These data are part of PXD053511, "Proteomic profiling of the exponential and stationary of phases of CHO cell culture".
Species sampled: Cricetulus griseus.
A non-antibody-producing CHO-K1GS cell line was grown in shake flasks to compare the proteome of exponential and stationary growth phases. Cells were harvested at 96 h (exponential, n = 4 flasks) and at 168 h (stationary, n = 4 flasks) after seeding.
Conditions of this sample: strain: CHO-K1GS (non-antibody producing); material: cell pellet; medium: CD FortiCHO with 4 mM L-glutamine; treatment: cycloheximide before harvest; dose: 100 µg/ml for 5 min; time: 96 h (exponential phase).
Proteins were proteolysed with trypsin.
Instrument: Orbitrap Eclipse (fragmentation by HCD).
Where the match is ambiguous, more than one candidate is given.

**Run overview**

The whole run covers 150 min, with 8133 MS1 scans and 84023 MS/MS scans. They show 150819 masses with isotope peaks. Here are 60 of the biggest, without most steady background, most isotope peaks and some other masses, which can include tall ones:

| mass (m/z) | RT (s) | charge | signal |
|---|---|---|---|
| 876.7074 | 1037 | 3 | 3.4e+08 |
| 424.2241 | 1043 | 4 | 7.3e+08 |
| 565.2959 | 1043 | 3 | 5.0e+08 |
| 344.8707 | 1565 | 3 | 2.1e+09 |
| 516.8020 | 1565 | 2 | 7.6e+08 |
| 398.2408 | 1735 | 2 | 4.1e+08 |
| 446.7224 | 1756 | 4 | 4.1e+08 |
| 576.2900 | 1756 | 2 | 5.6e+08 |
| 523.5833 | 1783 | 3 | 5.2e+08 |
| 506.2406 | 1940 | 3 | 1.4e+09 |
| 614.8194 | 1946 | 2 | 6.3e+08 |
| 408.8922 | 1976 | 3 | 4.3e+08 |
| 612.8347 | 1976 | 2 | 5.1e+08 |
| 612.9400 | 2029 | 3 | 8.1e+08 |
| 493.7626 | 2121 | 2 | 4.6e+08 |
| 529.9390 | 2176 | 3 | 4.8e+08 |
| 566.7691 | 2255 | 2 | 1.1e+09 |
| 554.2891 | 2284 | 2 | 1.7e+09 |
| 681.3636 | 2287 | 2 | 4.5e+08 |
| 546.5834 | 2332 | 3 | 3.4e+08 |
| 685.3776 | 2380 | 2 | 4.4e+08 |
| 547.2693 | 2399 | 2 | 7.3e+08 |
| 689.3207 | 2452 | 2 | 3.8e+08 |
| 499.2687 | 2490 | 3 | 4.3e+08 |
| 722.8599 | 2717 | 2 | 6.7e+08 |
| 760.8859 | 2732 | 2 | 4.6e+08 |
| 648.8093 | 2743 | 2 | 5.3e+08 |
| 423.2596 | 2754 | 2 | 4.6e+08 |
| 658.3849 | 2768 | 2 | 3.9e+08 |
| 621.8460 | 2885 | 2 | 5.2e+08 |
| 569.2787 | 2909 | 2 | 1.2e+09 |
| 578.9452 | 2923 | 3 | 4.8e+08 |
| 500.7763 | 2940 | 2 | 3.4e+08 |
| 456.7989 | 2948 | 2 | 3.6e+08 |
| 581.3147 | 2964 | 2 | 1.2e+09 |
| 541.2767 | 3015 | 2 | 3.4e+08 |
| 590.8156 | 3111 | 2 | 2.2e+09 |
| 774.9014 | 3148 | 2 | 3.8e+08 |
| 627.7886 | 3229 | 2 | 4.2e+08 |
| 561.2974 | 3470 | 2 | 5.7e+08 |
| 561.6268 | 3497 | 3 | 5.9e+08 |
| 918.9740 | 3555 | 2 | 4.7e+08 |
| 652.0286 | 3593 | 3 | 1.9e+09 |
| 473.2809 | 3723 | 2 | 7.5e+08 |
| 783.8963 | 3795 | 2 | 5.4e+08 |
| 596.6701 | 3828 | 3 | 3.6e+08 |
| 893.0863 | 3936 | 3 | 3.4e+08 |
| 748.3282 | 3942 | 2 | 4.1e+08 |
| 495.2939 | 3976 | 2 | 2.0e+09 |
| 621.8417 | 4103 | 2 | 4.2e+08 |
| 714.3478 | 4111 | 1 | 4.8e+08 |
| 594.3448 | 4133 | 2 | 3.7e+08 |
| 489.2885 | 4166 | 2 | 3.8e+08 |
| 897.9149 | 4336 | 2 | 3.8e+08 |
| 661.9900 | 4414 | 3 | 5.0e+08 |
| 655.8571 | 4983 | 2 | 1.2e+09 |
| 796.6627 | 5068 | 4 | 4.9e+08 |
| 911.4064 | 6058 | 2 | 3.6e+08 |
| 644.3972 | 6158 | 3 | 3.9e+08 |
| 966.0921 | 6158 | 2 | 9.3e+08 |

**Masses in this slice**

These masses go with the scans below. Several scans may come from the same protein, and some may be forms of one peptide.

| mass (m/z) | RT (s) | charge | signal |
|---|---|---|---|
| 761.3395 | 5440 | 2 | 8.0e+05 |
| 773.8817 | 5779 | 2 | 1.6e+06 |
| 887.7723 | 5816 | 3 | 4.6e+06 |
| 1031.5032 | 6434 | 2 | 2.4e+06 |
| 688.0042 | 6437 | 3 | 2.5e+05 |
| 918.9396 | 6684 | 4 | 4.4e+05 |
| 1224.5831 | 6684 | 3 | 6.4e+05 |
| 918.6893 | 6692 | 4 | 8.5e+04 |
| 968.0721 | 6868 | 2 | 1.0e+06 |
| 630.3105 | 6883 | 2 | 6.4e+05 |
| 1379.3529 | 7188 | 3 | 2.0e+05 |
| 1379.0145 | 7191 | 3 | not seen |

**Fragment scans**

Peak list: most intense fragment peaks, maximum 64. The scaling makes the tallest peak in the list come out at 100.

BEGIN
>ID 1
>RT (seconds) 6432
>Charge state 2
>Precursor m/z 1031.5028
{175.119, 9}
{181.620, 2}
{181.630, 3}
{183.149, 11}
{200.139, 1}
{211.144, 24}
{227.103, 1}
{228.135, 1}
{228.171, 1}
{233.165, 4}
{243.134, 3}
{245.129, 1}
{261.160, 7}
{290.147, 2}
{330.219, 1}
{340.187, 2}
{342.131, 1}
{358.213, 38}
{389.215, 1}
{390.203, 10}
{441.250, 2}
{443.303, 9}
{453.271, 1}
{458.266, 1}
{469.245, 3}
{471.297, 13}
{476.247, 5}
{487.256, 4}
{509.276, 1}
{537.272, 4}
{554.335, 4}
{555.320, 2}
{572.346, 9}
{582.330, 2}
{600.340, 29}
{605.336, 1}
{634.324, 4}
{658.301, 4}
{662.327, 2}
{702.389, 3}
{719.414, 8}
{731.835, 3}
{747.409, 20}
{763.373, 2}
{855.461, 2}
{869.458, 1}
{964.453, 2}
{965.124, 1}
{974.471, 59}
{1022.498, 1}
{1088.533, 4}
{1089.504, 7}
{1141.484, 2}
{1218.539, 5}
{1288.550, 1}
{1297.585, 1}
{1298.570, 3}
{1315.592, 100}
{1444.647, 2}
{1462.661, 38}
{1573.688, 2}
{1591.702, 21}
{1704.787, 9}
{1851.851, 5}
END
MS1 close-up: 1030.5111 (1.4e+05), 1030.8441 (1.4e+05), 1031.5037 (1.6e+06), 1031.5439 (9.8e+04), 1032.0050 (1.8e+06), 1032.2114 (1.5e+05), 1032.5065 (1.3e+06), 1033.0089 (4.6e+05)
Suggested sequence: PLFLEFPEDPNTWSVDR [confident]
Protein: Lysosomal alpha-glucosidase (A0A8C2QK49)
Fragment annotation: 175.119 is y1+, 290.147 is y2+, 389.215 is y3+, 476.247 is y4+, 662.327 is y5+, 763.373 is y6+, 974.471 is y8+, 1089.504 is y9+, 1218.539 is y10+, 1315.592 is y11+, 658.301 is y11++, 1462.661 is y12+, 731.835 is y12++, 1591.702 is y13+, 1704.787 is y14+, 1851.851 is y15+, 211.144 is b2+, 358.213 is b3+, 471.297 is b4+, 600.340 is b5+, 747.409 is b6+, 1088.533 is b9+, 1297.585 is y11-H2O+, 1298.570 is y11-NH3+, 1444.647 is y12-H2O+, 1573.688 is y13-H2O+, 582.330 is b5-H2O+, 183.149 is a2+, 330.219 is a3+, 443.303 is a4+, 572.346 is a5+, 719.414 is a6+, 1022.498 is parent-H2O++, 227.103 is int PE, 233.165 is int LF-CO, 243.134 is int LE, 245.129 is int FP, 261.160 is int LF, 342.131 is int PED, 390.203 is int FLE, 487.256 is int LEFP, 537.272 is int FLEF

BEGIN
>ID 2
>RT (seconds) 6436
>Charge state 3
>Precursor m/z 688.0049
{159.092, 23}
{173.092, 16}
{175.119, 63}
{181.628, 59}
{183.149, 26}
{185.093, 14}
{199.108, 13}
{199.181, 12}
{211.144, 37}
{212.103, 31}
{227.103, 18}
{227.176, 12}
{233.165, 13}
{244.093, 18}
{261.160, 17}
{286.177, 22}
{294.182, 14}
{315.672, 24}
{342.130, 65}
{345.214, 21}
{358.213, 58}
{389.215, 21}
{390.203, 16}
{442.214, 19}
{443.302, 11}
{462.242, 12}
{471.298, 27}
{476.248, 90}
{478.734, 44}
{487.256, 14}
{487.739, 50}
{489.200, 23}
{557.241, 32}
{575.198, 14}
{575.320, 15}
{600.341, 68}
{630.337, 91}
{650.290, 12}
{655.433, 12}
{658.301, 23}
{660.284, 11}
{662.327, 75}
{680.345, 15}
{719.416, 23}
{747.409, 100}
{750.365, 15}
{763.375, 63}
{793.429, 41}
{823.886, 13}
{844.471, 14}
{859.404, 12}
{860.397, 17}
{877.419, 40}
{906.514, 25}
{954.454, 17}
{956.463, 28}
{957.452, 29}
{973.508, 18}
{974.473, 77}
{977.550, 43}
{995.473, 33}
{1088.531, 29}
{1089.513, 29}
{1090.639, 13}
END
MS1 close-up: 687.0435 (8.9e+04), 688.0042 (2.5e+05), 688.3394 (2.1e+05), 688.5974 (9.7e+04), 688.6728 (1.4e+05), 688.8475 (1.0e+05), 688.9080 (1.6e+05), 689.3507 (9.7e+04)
Same neutral mass as scan 1, in a different charge state and at about the same time. Shared peaks include scan 1's b9+, y1+, y3+, y4+, y5+, y6+, y8+ and y11++.
Suggested sequence: PLFLEFPEDPNTWSVDR [confident]
Protein: Lysosomal alpha-glucosidase (A0A8C2QK49)
Fragment annotation: 175.119 is y1+, 389.215 is y3+, 476.248 is y4+, 662.327 is y5+, 763.375 is y6+, 877.419 is y7+, 974.473 is y8+, 487.739 is y8++, 658.301 is y11++, 211.144 is b2+, 358.213 is b3+, 471.298 is b4+, 600.341 is b5+, 747.409 is b6+, 844.471 is b7+, 973.508 is b8+, 1088.531 is b9+, 859.404 is y7-H2O+, 860.397 is y7-NH3+, 956.463 is y8-H2O+, 957.452 is y8-NH3+, 478.734 is y8-H2O++, 183.149 is a2+, 443.302 is a4+, 719.416 is a6+, 199.108 is int PE-CO, 212.103 is int PN, 227.103 is int PE, 233.165 is int LF-CO, 261.160 is int LF, 342.130 is int PED, 390.203 is int FLE, 487.256 is int LEFP, 489.200 is int FPED, 159.092 is Imm-W

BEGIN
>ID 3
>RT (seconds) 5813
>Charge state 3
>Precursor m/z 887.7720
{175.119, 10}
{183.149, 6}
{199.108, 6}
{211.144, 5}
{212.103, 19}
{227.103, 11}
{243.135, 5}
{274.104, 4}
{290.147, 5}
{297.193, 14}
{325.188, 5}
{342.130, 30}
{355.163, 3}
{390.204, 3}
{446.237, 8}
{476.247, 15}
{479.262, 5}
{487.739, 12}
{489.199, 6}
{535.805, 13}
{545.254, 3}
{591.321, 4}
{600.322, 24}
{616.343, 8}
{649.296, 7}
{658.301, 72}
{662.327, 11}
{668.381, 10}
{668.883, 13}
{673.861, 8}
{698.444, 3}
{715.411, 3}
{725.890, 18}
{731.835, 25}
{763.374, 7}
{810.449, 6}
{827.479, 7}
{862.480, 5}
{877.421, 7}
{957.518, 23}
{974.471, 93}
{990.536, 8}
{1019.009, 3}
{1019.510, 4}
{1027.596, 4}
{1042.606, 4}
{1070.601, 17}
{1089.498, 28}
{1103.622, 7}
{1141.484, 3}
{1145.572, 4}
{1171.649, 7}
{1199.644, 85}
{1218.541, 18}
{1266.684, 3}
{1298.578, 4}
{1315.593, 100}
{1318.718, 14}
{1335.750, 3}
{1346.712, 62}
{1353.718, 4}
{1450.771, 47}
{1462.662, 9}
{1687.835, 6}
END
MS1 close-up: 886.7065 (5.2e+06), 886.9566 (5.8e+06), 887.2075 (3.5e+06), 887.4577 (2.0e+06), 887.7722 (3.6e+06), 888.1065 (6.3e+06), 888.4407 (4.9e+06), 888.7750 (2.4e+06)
Against scan 2, this peptide measures about 599.30 Da heavier. The peaks in common include scan 2's y1+, y4+, y5+, y6+, y7+, y8+, y8++ and y11++. Moved by the same mass: scan 2's b2+ to 810.449 (b8+ here), b3+ to 957.518 (b9+ here), b4+ to 1070.601 (b10+ here), b5+ to 1199.644 (b11+ here), b6+ to 1346.712 (b12+ here).
Suggested sequence: GDTVARPLFLEFPEDPNTWSVDR [confident]
Protein: Lysosomal alpha-glucosidase (A0A8C2QK49)
Fragment annotation: 175.119 is y1+, 290.147 is y2+, 476.247 is y4+, 662.327 is y5+, 763.374 is y6+, 877.421 is y7+, 974.471 is y8+, 487.739 is y8++, 1089.498 is y9+, 545.254 is y9++, 1218.541 is y10+, 1315.593 is y11+, 658.301 is y11++, 1462.662 is y12+, 731.835 is y12++, 274.104 is b3+, 810.449 is b8+, 957.518 is b9+, 479.262 is b9++, 1070.601 is b10+, 535.805 is b10++, 1199.644 is b11+, 600.322 is b11++, 1346.712 is b12+, 673.861 is b12++, 1687.835 is b15+, 1298.578 is y11-NH3+, 649.296 is y11-H2O++, 355.163 is b4-H2O+, 591.321 is b11-H2O++, 1042.606 is a10+, 1171.649 is a11+, 1318.718 is a12+, 183.149 is int PL-CO, 199.108 is int PE-CO, 211.144 is int PL, 212.103 is int PN, 227.103 is int PE, 243.135 is int LE, 342.130 is int PED, 390.204 is int FLE, 489.199 is int FPED

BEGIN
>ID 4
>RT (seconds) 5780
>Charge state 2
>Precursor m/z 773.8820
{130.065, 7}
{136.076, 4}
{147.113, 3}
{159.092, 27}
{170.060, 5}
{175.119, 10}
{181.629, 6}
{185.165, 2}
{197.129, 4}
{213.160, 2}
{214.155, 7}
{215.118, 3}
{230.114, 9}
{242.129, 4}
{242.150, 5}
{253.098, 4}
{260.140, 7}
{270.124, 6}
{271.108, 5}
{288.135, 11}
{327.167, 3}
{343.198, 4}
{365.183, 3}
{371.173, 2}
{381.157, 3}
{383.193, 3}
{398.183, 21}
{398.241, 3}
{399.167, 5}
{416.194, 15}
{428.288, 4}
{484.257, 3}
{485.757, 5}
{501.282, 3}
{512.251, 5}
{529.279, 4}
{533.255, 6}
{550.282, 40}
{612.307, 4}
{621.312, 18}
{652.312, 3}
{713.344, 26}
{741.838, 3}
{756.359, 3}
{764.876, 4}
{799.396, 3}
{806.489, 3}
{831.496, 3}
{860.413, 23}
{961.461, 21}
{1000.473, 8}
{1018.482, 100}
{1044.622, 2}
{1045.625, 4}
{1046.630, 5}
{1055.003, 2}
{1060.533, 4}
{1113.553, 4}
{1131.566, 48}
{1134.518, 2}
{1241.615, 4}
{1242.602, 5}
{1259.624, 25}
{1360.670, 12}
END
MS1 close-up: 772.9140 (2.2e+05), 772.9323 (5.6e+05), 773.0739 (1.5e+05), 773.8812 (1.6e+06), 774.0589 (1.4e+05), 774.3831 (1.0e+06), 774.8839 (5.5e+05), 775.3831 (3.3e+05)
Suggested sequence: WTQLGTFYPFMR [confident]
Protein: Lysosomal alpha-glucosidase (A0A8C2QK49)
Fragment annotation: 175.119 is y1+, 550.282 is y4+, 713.344 is y5+, 860.413 is y6+, 961.461 is y7+, 1018.482 is y8+, 1131.566 is y9+, 1259.624 is y10+, 1360.670 is y11+, 288.135 is b2+, 416.194 is b3+, 529.279 is b4+, 533.255 is y4-NH3+, 1000.473 is y8-H2O+, 1113.553 is y9-H2O+, 1242.602 is y10-NH3+, 621.312 is y10-H2O++, 270.124 is b2-H2O+, 398.183 is b3-H2O+, 399.167 is b3-NH3+, 512.251 is b4-NH3+, 260.140 is a2+, 501.282 is a4+, 764.876 is parent-H2O++, 214.155 is int QL-CO, 230.114 is int TQ, 242.150 is int QL, 343.198 is int TQL, 136.076 is Imm-Y, 159.092 is Imm-W

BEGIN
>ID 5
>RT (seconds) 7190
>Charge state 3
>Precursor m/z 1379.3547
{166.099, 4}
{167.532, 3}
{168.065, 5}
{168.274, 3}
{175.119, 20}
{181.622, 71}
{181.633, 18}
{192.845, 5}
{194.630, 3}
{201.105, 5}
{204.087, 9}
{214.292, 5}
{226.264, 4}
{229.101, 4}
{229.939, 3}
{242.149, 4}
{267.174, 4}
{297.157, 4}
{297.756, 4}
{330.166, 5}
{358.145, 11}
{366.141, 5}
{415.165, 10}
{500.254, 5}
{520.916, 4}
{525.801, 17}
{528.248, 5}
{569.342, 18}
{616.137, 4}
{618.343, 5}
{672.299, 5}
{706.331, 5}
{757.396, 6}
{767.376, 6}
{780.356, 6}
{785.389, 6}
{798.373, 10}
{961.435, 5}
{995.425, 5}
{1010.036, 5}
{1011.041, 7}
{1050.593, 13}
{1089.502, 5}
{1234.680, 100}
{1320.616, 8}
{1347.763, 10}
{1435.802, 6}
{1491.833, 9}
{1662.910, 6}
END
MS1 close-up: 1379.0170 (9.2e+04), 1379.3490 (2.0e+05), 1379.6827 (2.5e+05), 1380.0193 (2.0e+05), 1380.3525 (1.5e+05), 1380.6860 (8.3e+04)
Suggested sequence: TEVTGYFPEGTWYNLQMVPMEGLGSLPSPPSSLPSPLR selected as M+1 [tentative]
Protein: Lysosomal alpha-glucosidase (A0A8C2QK49), if the peptide is right
Fragment annotation: 175.119 is y1+, 569.342 is y5+, 1050.593 is y10+, 525.801 is y10++, 1234.680 is y12+, 1347.763 is y13+, 1010.036 is y20++, 330.166 is b3+, 798.373 is b7+, 780.356 is b7-H2O+, 201.105 is int PM-CO, 229.101 is int PM, 242.149 is int LQ, 358.145 is int PME, 415.165 is int PMEG, 528.248 is int PMEGL

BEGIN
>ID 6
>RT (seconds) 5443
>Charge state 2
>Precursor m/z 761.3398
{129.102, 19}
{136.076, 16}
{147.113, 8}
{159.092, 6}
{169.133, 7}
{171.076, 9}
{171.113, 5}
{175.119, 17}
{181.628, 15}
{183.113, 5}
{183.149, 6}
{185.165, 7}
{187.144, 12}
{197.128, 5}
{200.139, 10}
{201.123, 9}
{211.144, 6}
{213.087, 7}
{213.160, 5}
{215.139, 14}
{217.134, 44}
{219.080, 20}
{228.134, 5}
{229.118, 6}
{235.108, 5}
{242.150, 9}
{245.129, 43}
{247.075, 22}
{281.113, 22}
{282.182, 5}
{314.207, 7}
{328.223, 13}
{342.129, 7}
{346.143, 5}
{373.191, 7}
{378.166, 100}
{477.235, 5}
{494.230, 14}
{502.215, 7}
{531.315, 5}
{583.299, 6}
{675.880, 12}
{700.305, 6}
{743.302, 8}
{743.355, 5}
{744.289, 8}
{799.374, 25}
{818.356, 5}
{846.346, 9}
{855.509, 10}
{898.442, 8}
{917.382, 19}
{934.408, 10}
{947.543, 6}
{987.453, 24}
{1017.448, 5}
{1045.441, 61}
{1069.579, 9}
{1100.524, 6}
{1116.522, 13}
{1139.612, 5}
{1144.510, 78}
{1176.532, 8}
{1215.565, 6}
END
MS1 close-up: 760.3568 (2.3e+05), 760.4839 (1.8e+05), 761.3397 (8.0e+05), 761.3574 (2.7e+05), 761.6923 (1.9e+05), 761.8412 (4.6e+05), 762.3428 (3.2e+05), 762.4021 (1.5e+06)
Suggested sequence: DMVSEFHAQVPFD [confident]
Protein: Lysosomal alpha-glucosidase (A0A8C2QK49)
Fragment annotation: 281.113 is y2+, 378.166 is y3+, 477.235 is y4+, 1176.532 is y10+, 247.075 is b2+, 346.143 is b3+, 846.346 is b7+, 917.382 is b8+, 1045.441 is b9+, 1144.510 is b10+, 219.080 is a2+, 818.356 is a7+, 1017.448 is a9+, 1116.522 is a10+

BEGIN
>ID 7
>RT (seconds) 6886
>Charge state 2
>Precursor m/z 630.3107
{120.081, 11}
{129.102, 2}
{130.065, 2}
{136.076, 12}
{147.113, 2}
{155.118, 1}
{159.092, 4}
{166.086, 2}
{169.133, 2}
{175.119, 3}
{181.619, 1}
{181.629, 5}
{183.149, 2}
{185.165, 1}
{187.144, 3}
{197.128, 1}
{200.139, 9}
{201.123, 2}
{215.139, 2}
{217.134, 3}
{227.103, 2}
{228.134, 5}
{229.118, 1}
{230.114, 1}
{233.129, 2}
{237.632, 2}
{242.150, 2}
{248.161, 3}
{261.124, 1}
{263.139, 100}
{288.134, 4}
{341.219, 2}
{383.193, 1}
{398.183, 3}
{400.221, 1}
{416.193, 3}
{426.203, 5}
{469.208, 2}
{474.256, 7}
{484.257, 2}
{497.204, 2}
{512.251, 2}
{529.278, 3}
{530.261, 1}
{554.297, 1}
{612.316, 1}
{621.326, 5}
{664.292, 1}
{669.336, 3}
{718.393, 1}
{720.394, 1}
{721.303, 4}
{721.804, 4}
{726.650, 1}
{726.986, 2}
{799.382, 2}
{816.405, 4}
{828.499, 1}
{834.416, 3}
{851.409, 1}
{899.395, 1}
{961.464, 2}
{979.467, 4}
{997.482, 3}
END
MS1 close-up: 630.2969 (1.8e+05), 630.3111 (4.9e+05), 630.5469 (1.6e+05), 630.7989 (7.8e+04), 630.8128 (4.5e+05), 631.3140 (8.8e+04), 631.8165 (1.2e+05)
Compared with scan 4, this peptide measures about 287.14 Da lighter. Recurring here: that scan's b2+, b3+ and b4+. Moved by the same mass: scan 4's y4+ to 263.139 (y2+ here), y5+ to 426.203 (y3+ here).
Suggested sequence: WTQLGTFYPF [confident]
Protein: Lysosomal alpha-glucosidase (A0A8C2QK49)
Fragment annotation: 166.086 is y1+, 263.139 is y2+, 426.203 is y3+, 288.134 is b2+, 416.193 is b3+, 529.278 is b4+, 834.416 is b7+, 997.482 is b8+, 398.183 is b3-H2O+, 512.251 is b4-NH3+, 669.336 is b6-H2O+, 816.405 is b7-H2O+, 979.467 is b8-H2O+, 230.114 is int TQ, 233.129 is int YP-CO, 242.150 is int QL, 261.124 is int YP, 400.221 is int TQLG, 469.208 is int GTFY, 120.081 is Imm-F, 136.076 is Imm-Y, 159.092 is Imm-W

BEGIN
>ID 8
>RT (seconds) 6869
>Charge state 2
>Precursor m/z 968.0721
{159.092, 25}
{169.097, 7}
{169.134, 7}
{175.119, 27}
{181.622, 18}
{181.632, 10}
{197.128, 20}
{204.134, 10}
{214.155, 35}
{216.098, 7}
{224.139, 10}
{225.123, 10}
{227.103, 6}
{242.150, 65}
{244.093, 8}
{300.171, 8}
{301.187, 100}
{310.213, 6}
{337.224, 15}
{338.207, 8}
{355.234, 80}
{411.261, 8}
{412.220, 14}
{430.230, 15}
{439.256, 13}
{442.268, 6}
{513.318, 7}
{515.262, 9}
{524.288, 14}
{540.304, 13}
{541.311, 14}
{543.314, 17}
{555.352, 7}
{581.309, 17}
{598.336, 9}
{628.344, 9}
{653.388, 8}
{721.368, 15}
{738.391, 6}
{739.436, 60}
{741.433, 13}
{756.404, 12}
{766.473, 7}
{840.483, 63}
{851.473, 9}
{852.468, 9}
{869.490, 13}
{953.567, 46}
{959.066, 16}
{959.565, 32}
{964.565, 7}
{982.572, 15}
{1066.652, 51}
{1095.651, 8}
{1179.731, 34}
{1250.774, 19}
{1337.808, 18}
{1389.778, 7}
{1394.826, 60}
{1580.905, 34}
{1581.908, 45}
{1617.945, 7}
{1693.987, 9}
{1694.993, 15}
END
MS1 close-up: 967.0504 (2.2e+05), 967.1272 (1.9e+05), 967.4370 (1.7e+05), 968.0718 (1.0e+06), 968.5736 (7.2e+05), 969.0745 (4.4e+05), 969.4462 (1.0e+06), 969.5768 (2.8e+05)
Suggested sequence: QLLWGSALLITPVLEPGK [confident]
Protein: Lysosomal alpha-glucosidase (A0A8C2QK49)
Fragment annotation: 204.134 is y2+, 301.187 is y3+, 430.230 is y4+, 543.314 is y5+, 739.436 is y7+, 840.483 is y8+, 953.567 is y9+, 1066.652 is y10+, 1179.731 is y11+, 1250.774 is y12+, 1337.808 is y13+, 1394.826 is y14+, 1580.905 is y15+, 1693.987 is y16+, 242.150 is b2+, 355.234 is b3+, 541.311 is b4+, 598.336 is b5+, 756.404 is b7+, 869.490 is b8+, 982.572 is b9+, 1095.651 is b10+, 412.220 is y4-H2O+, 224.139 is b2-H2O+, 225.123 is b2-NH3+, 337.224 is b3-H2O+, 338.207 is b3-NH3+, 524.288 is b4-NH3+, 581.309 is b5-NH3+, 738.391 is b7-H2O+, 851.473 is b8-H2O+, 852.468 is b8-NH3+, 964.565 is b9-H2O+, 214.155 is a2+, 513.318 is a4+, 959.066 is parent-H2O++, 959.565 is parent-NH3++, 169.134 is int PV-CO, 197.128 is int PV, 216.098 is int GSA, 227.103 is int EP, 300.171 is int LW, 310.213 is int PVL, 411.261 is int ITPV, 439.256 is int PVLE, 159.092 is Imm-W, 1581.908 is y15+ M+1, 1694.993 is y16+ M+1

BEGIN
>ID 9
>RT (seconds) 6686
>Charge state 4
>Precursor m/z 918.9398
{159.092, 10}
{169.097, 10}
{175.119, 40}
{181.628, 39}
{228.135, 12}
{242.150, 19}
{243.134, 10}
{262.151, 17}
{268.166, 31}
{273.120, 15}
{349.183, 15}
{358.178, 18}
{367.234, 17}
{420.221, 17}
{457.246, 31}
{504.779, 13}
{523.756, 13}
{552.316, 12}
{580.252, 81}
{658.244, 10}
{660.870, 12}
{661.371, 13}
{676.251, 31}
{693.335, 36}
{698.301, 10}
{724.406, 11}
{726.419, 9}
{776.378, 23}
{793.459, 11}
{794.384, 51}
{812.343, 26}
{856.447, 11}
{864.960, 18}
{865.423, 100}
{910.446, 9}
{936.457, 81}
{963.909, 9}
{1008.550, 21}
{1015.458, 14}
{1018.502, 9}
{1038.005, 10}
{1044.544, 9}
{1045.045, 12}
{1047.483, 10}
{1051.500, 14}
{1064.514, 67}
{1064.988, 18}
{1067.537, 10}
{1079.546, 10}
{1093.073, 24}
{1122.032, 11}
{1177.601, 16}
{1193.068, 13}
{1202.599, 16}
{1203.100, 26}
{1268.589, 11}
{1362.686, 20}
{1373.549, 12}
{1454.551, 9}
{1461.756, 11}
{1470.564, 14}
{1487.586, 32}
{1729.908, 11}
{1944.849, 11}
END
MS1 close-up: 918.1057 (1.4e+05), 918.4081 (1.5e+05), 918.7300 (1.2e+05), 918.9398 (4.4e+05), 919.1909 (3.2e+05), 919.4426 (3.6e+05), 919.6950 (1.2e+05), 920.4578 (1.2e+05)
Suggested sequence: GSQWGC[Carbamidomethyl]PDNELENPPYVPAVVGGALQAATIC[Carbamidomethyl]ASSR selected as M+1 [confident]
Protein: Lysosomal alpha-glucosidase (A0A8C2QK49)
Fragment annotation: 175.119 is y1+, 262.151 is y2+, 349.183 is y3+, 420.221 is y4+, 580.252 is y5+, 693.335 is y6+, 794.384 is y7+, 865.423 is y8+, 936.457 is y9+, 1064.514 is y10+, 1177.601 is y11+, 1362.686 is y14+, 1461.756 is y15+, 864.960 is y18++, 1044.544 is y21++, 1093.073 is y22++, 273.120 is b3+, 676.251 is b6+, 1373.549 is b12+, 1487.586 is b13+, 776.378 is y7-H2O+, 1047.483 is y10-NH3+, 523.756 is y10-H2O++, 856.447 is y18-NH3++, 658.244 is b6-H2O+, 1470.564 is b13-NH3+, 169.097 is int PA, 242.150 is int LQ, 243.134 is int EL, 268.166 is int VPA, 358.178 is int PPY, 367.234 is int VPAV, 457.246 is int PPYV, 698.301 is int PDNELE, 159.092 is Imm-W, 1045.045 is y21++ M+1

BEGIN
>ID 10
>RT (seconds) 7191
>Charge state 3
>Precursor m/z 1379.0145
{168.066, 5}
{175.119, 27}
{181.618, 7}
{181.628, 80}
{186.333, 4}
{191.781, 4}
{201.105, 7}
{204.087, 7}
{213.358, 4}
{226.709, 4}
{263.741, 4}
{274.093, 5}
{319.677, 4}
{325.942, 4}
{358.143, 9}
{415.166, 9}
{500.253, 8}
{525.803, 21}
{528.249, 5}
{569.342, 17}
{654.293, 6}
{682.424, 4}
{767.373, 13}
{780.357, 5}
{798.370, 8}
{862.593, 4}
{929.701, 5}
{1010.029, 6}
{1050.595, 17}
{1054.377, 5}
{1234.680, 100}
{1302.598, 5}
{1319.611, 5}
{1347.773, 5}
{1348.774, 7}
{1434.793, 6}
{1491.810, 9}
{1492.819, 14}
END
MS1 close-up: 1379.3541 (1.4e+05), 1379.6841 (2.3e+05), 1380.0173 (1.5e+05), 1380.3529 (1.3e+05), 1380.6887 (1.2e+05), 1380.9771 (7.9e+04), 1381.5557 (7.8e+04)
Suggested sequence: TEVTGYFPEGTWYNLQMVPMEGLGSLPSPPSSLPSPLR [fairly confident]
Protein: Lysosomal alpha-glucosidase (A0A8C2QK49)
Fragment annotation: 175.119 is y1+, 569.342 is y5+, 682.424 is y6+, 1050.595 is y10+, 525.803 is y10++, 1234.680 is y12+, 1347.773 is y13+, 1434.793 is y14+, 1491.810 is y15+, 1010.029 is y20++, 798.370 is b7+, 780.357 is b7-H2O+, 358.143 is int PME, 415.166 is int PMEG, 528.249 is int PMEGL, 1348.774 is y13+ M+1, 1492.819 is y15+ M+1

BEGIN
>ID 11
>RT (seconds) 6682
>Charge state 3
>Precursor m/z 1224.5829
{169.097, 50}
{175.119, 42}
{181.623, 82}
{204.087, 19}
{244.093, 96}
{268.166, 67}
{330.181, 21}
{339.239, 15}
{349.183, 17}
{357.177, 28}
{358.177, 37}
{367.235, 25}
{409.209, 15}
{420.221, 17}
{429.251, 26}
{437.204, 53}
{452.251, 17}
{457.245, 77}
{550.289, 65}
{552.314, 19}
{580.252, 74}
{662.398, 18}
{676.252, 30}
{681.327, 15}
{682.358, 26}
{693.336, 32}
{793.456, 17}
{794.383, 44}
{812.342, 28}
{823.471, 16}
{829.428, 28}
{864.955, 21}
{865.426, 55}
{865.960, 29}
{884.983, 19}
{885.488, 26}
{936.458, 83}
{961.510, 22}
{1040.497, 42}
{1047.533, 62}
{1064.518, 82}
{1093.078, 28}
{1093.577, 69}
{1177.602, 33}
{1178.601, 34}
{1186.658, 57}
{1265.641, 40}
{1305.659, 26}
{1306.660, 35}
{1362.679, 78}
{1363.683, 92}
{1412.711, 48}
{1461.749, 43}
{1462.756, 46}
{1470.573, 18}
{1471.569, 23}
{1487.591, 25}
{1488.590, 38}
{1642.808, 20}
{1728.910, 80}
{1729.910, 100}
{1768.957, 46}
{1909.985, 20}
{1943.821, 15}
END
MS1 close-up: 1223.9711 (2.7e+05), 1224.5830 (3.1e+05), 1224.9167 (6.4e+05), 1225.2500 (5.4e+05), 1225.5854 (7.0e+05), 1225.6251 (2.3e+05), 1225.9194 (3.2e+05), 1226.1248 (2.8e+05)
Suggested sequence: GSQWGC[Carbamidomethyl]PDNELENPPYVPAVVGGALQAATIC[Carbamidomethyl]ASSR [fairly confident]
Protein: Lysosomal alpha-glucosidase (A0A8C2QK49)
Fragment annotation: 175.119 is y1+, 349.183 is y3+, 420.221 is y4+, 580.252 is y5+, 693.336 is y6+, 794.383 is y7+, 865.426 is y8+, 936.458 is y9+, 1064.518 is y10+, 1177.602 is y11+, 1305.659 is y13+, 1362.679 is y14+, 1461.749 is y15+, 1728.910 is y18+, 864.955 is y18++, 1093.078 is y22++, 676.252 is b6+, 1487.591 is b13+, 1943.821 is b17+, 1470.573 is b13-NH3+, 268.166 is int VPA, 357.177 is int NEL, 358.177 is int PPY, 367.235 is int VPAV, 457.245 is int PPYV, 1093.577 is y22++ M+1, 1178.601 is y11+ M+1, 1306.660 is y13+ M+1, 1363.683 is y14+ M+1, 1462.756 is y15+ M+1, 1471.569 is b13-NH3+ M+1, 1488.590 is b13+ M+1, 1729.910 is y18+ M+1

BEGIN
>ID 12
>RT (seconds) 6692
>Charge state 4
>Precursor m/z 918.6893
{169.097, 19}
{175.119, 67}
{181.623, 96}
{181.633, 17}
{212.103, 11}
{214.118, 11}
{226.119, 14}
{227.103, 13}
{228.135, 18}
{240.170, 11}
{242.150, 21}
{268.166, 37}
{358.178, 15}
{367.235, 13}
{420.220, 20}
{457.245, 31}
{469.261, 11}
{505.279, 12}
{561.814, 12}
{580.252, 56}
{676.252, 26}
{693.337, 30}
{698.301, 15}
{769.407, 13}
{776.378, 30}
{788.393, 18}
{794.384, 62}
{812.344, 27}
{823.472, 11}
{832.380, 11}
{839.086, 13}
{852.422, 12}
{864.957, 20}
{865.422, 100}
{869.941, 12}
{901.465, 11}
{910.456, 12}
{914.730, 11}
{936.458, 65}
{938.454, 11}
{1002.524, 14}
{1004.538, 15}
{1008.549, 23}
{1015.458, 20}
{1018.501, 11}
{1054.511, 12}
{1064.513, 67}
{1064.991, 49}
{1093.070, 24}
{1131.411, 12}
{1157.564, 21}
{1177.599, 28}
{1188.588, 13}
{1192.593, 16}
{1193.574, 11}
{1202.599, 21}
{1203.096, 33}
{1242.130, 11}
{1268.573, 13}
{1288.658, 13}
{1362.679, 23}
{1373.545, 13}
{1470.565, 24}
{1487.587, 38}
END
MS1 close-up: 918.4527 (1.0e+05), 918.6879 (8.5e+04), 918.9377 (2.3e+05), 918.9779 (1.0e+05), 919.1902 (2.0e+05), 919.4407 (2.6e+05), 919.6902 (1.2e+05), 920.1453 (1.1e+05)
The same neutral mass as scan 11, at another charge and at about the same time. Shared peaks include that scan's y7+, y8+, y9+, y10+, y11+, y14+, y18++ and y22++.
Suggested sequence: GSQWGC[Carbamidomethyl]PDNELENPPYVPAVVGGALQAATIC[Carbamidomethyl]ASSR [fairly confident]
Protein: Lysosomal alpha-glucosidase (A0A8C2QK49)
Fragment annotation: 175.119 is y1+, 420.220 is y4+, 580.252 is y5+, 693.337 is y6+, 794.384 is y7+, 865.422 is y8+, 936.458 is y9+, 1064.513 is y10+, 1177.599 is y11+, 1362.679 is y14+, 864.957 is y18++, 1093.070 is y22++, 676.252 is b6+, 1131.411 is b10+, 1373.545 is b12+, 1487.587 is b13+, 776.378 is y7-H2O+, 1470.565 is b13-NH3+, 169.097 is int PA, 212.103 is int NP, 214.118 is int VGG, 242.150 is int LQ, 268.166 is int VPA, 358.178 is int PPY, 367.235 is int VPAV, 457.245 is int PPYV, 698.301 is int PDNELE

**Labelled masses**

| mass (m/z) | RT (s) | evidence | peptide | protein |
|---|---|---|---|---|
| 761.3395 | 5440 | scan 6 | DMVSEFHAQVPFD | Lysosomal alpha-glucosidase (A0A8C2QK49) |
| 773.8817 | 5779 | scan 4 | WTQLGTFYPFMR | Lysosomal alpha-glucosidase (A0A8C2QK49) |
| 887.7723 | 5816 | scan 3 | GDTVARPLFLEFPEDPNTWSVDR | Lysosomal alpha-glucosidase (A0A8C2QK49) |
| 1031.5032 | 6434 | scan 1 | PLFLEFPEDPNTWSVDR | Lysosomal alpha-glucosidase (A0A8C2QK49) |
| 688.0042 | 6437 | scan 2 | PLFLEFPEDPNTWSVDR | Lysosomal alpha-glucosidase (A0A8C2QK49) |
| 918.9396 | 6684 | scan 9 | GSQWGC[Carbamidomethyl]PDNELENPPYVPAVVGGALQAATIC[Carbamidomethyl]ASSR selected as M+1 | Lysosomal alpha-glucosidase (A0A8C2QK49) |
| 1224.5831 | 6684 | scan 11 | GSQWGC[Carbamidomethyl]PDNELENPPYVPAVVGGALQAATIC[Carbamidomethyl]ASSR | Lysosomal alpha-glucosidase (A0A8C2QK49) |
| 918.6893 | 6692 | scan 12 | GSQWGC[Carbamidomethyl]PDNELENPPYVPAVVGGALQAATIC[Carbamidomethyl]ASSR | Lysosomal alpha-glucosidase (A0A8C2QK49) |
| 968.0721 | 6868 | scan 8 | QLLWGSALLITPVLEPGK | Lysosomal alpha-glucosidase (A0A8C2QK49) |
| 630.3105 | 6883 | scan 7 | WTQLGTFYPF | Lysosomal alpha-glucosidase (A0A8C2QK49) |
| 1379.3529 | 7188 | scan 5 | TEVTGYFPEGTWYNLQMVPMEGLGSLPSPPSSLPSPLR selected as M+1 (uncertain) | Lysosomal alpha-glucosidase (A0A8C2QK49), if the peptide is right |
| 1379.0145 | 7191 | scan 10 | TEVTGYFPEGTWYNLQMVPMEGLGSLPSPPSSLPSPLR | Lysosomal alpha-glucosidase (A0A8C2QK49) |

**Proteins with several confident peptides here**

- Scans 1, 2, 3, 4, 6, 7, 8, 9, 10, 11 and 12: 8 peptides of Lysosomal alpha-glucosidase (A0A8C2QK49). These scans cover residues 497-509, 524-558, 657-668 and 716-794 of its 951 residues. Scan 5 may belong here too.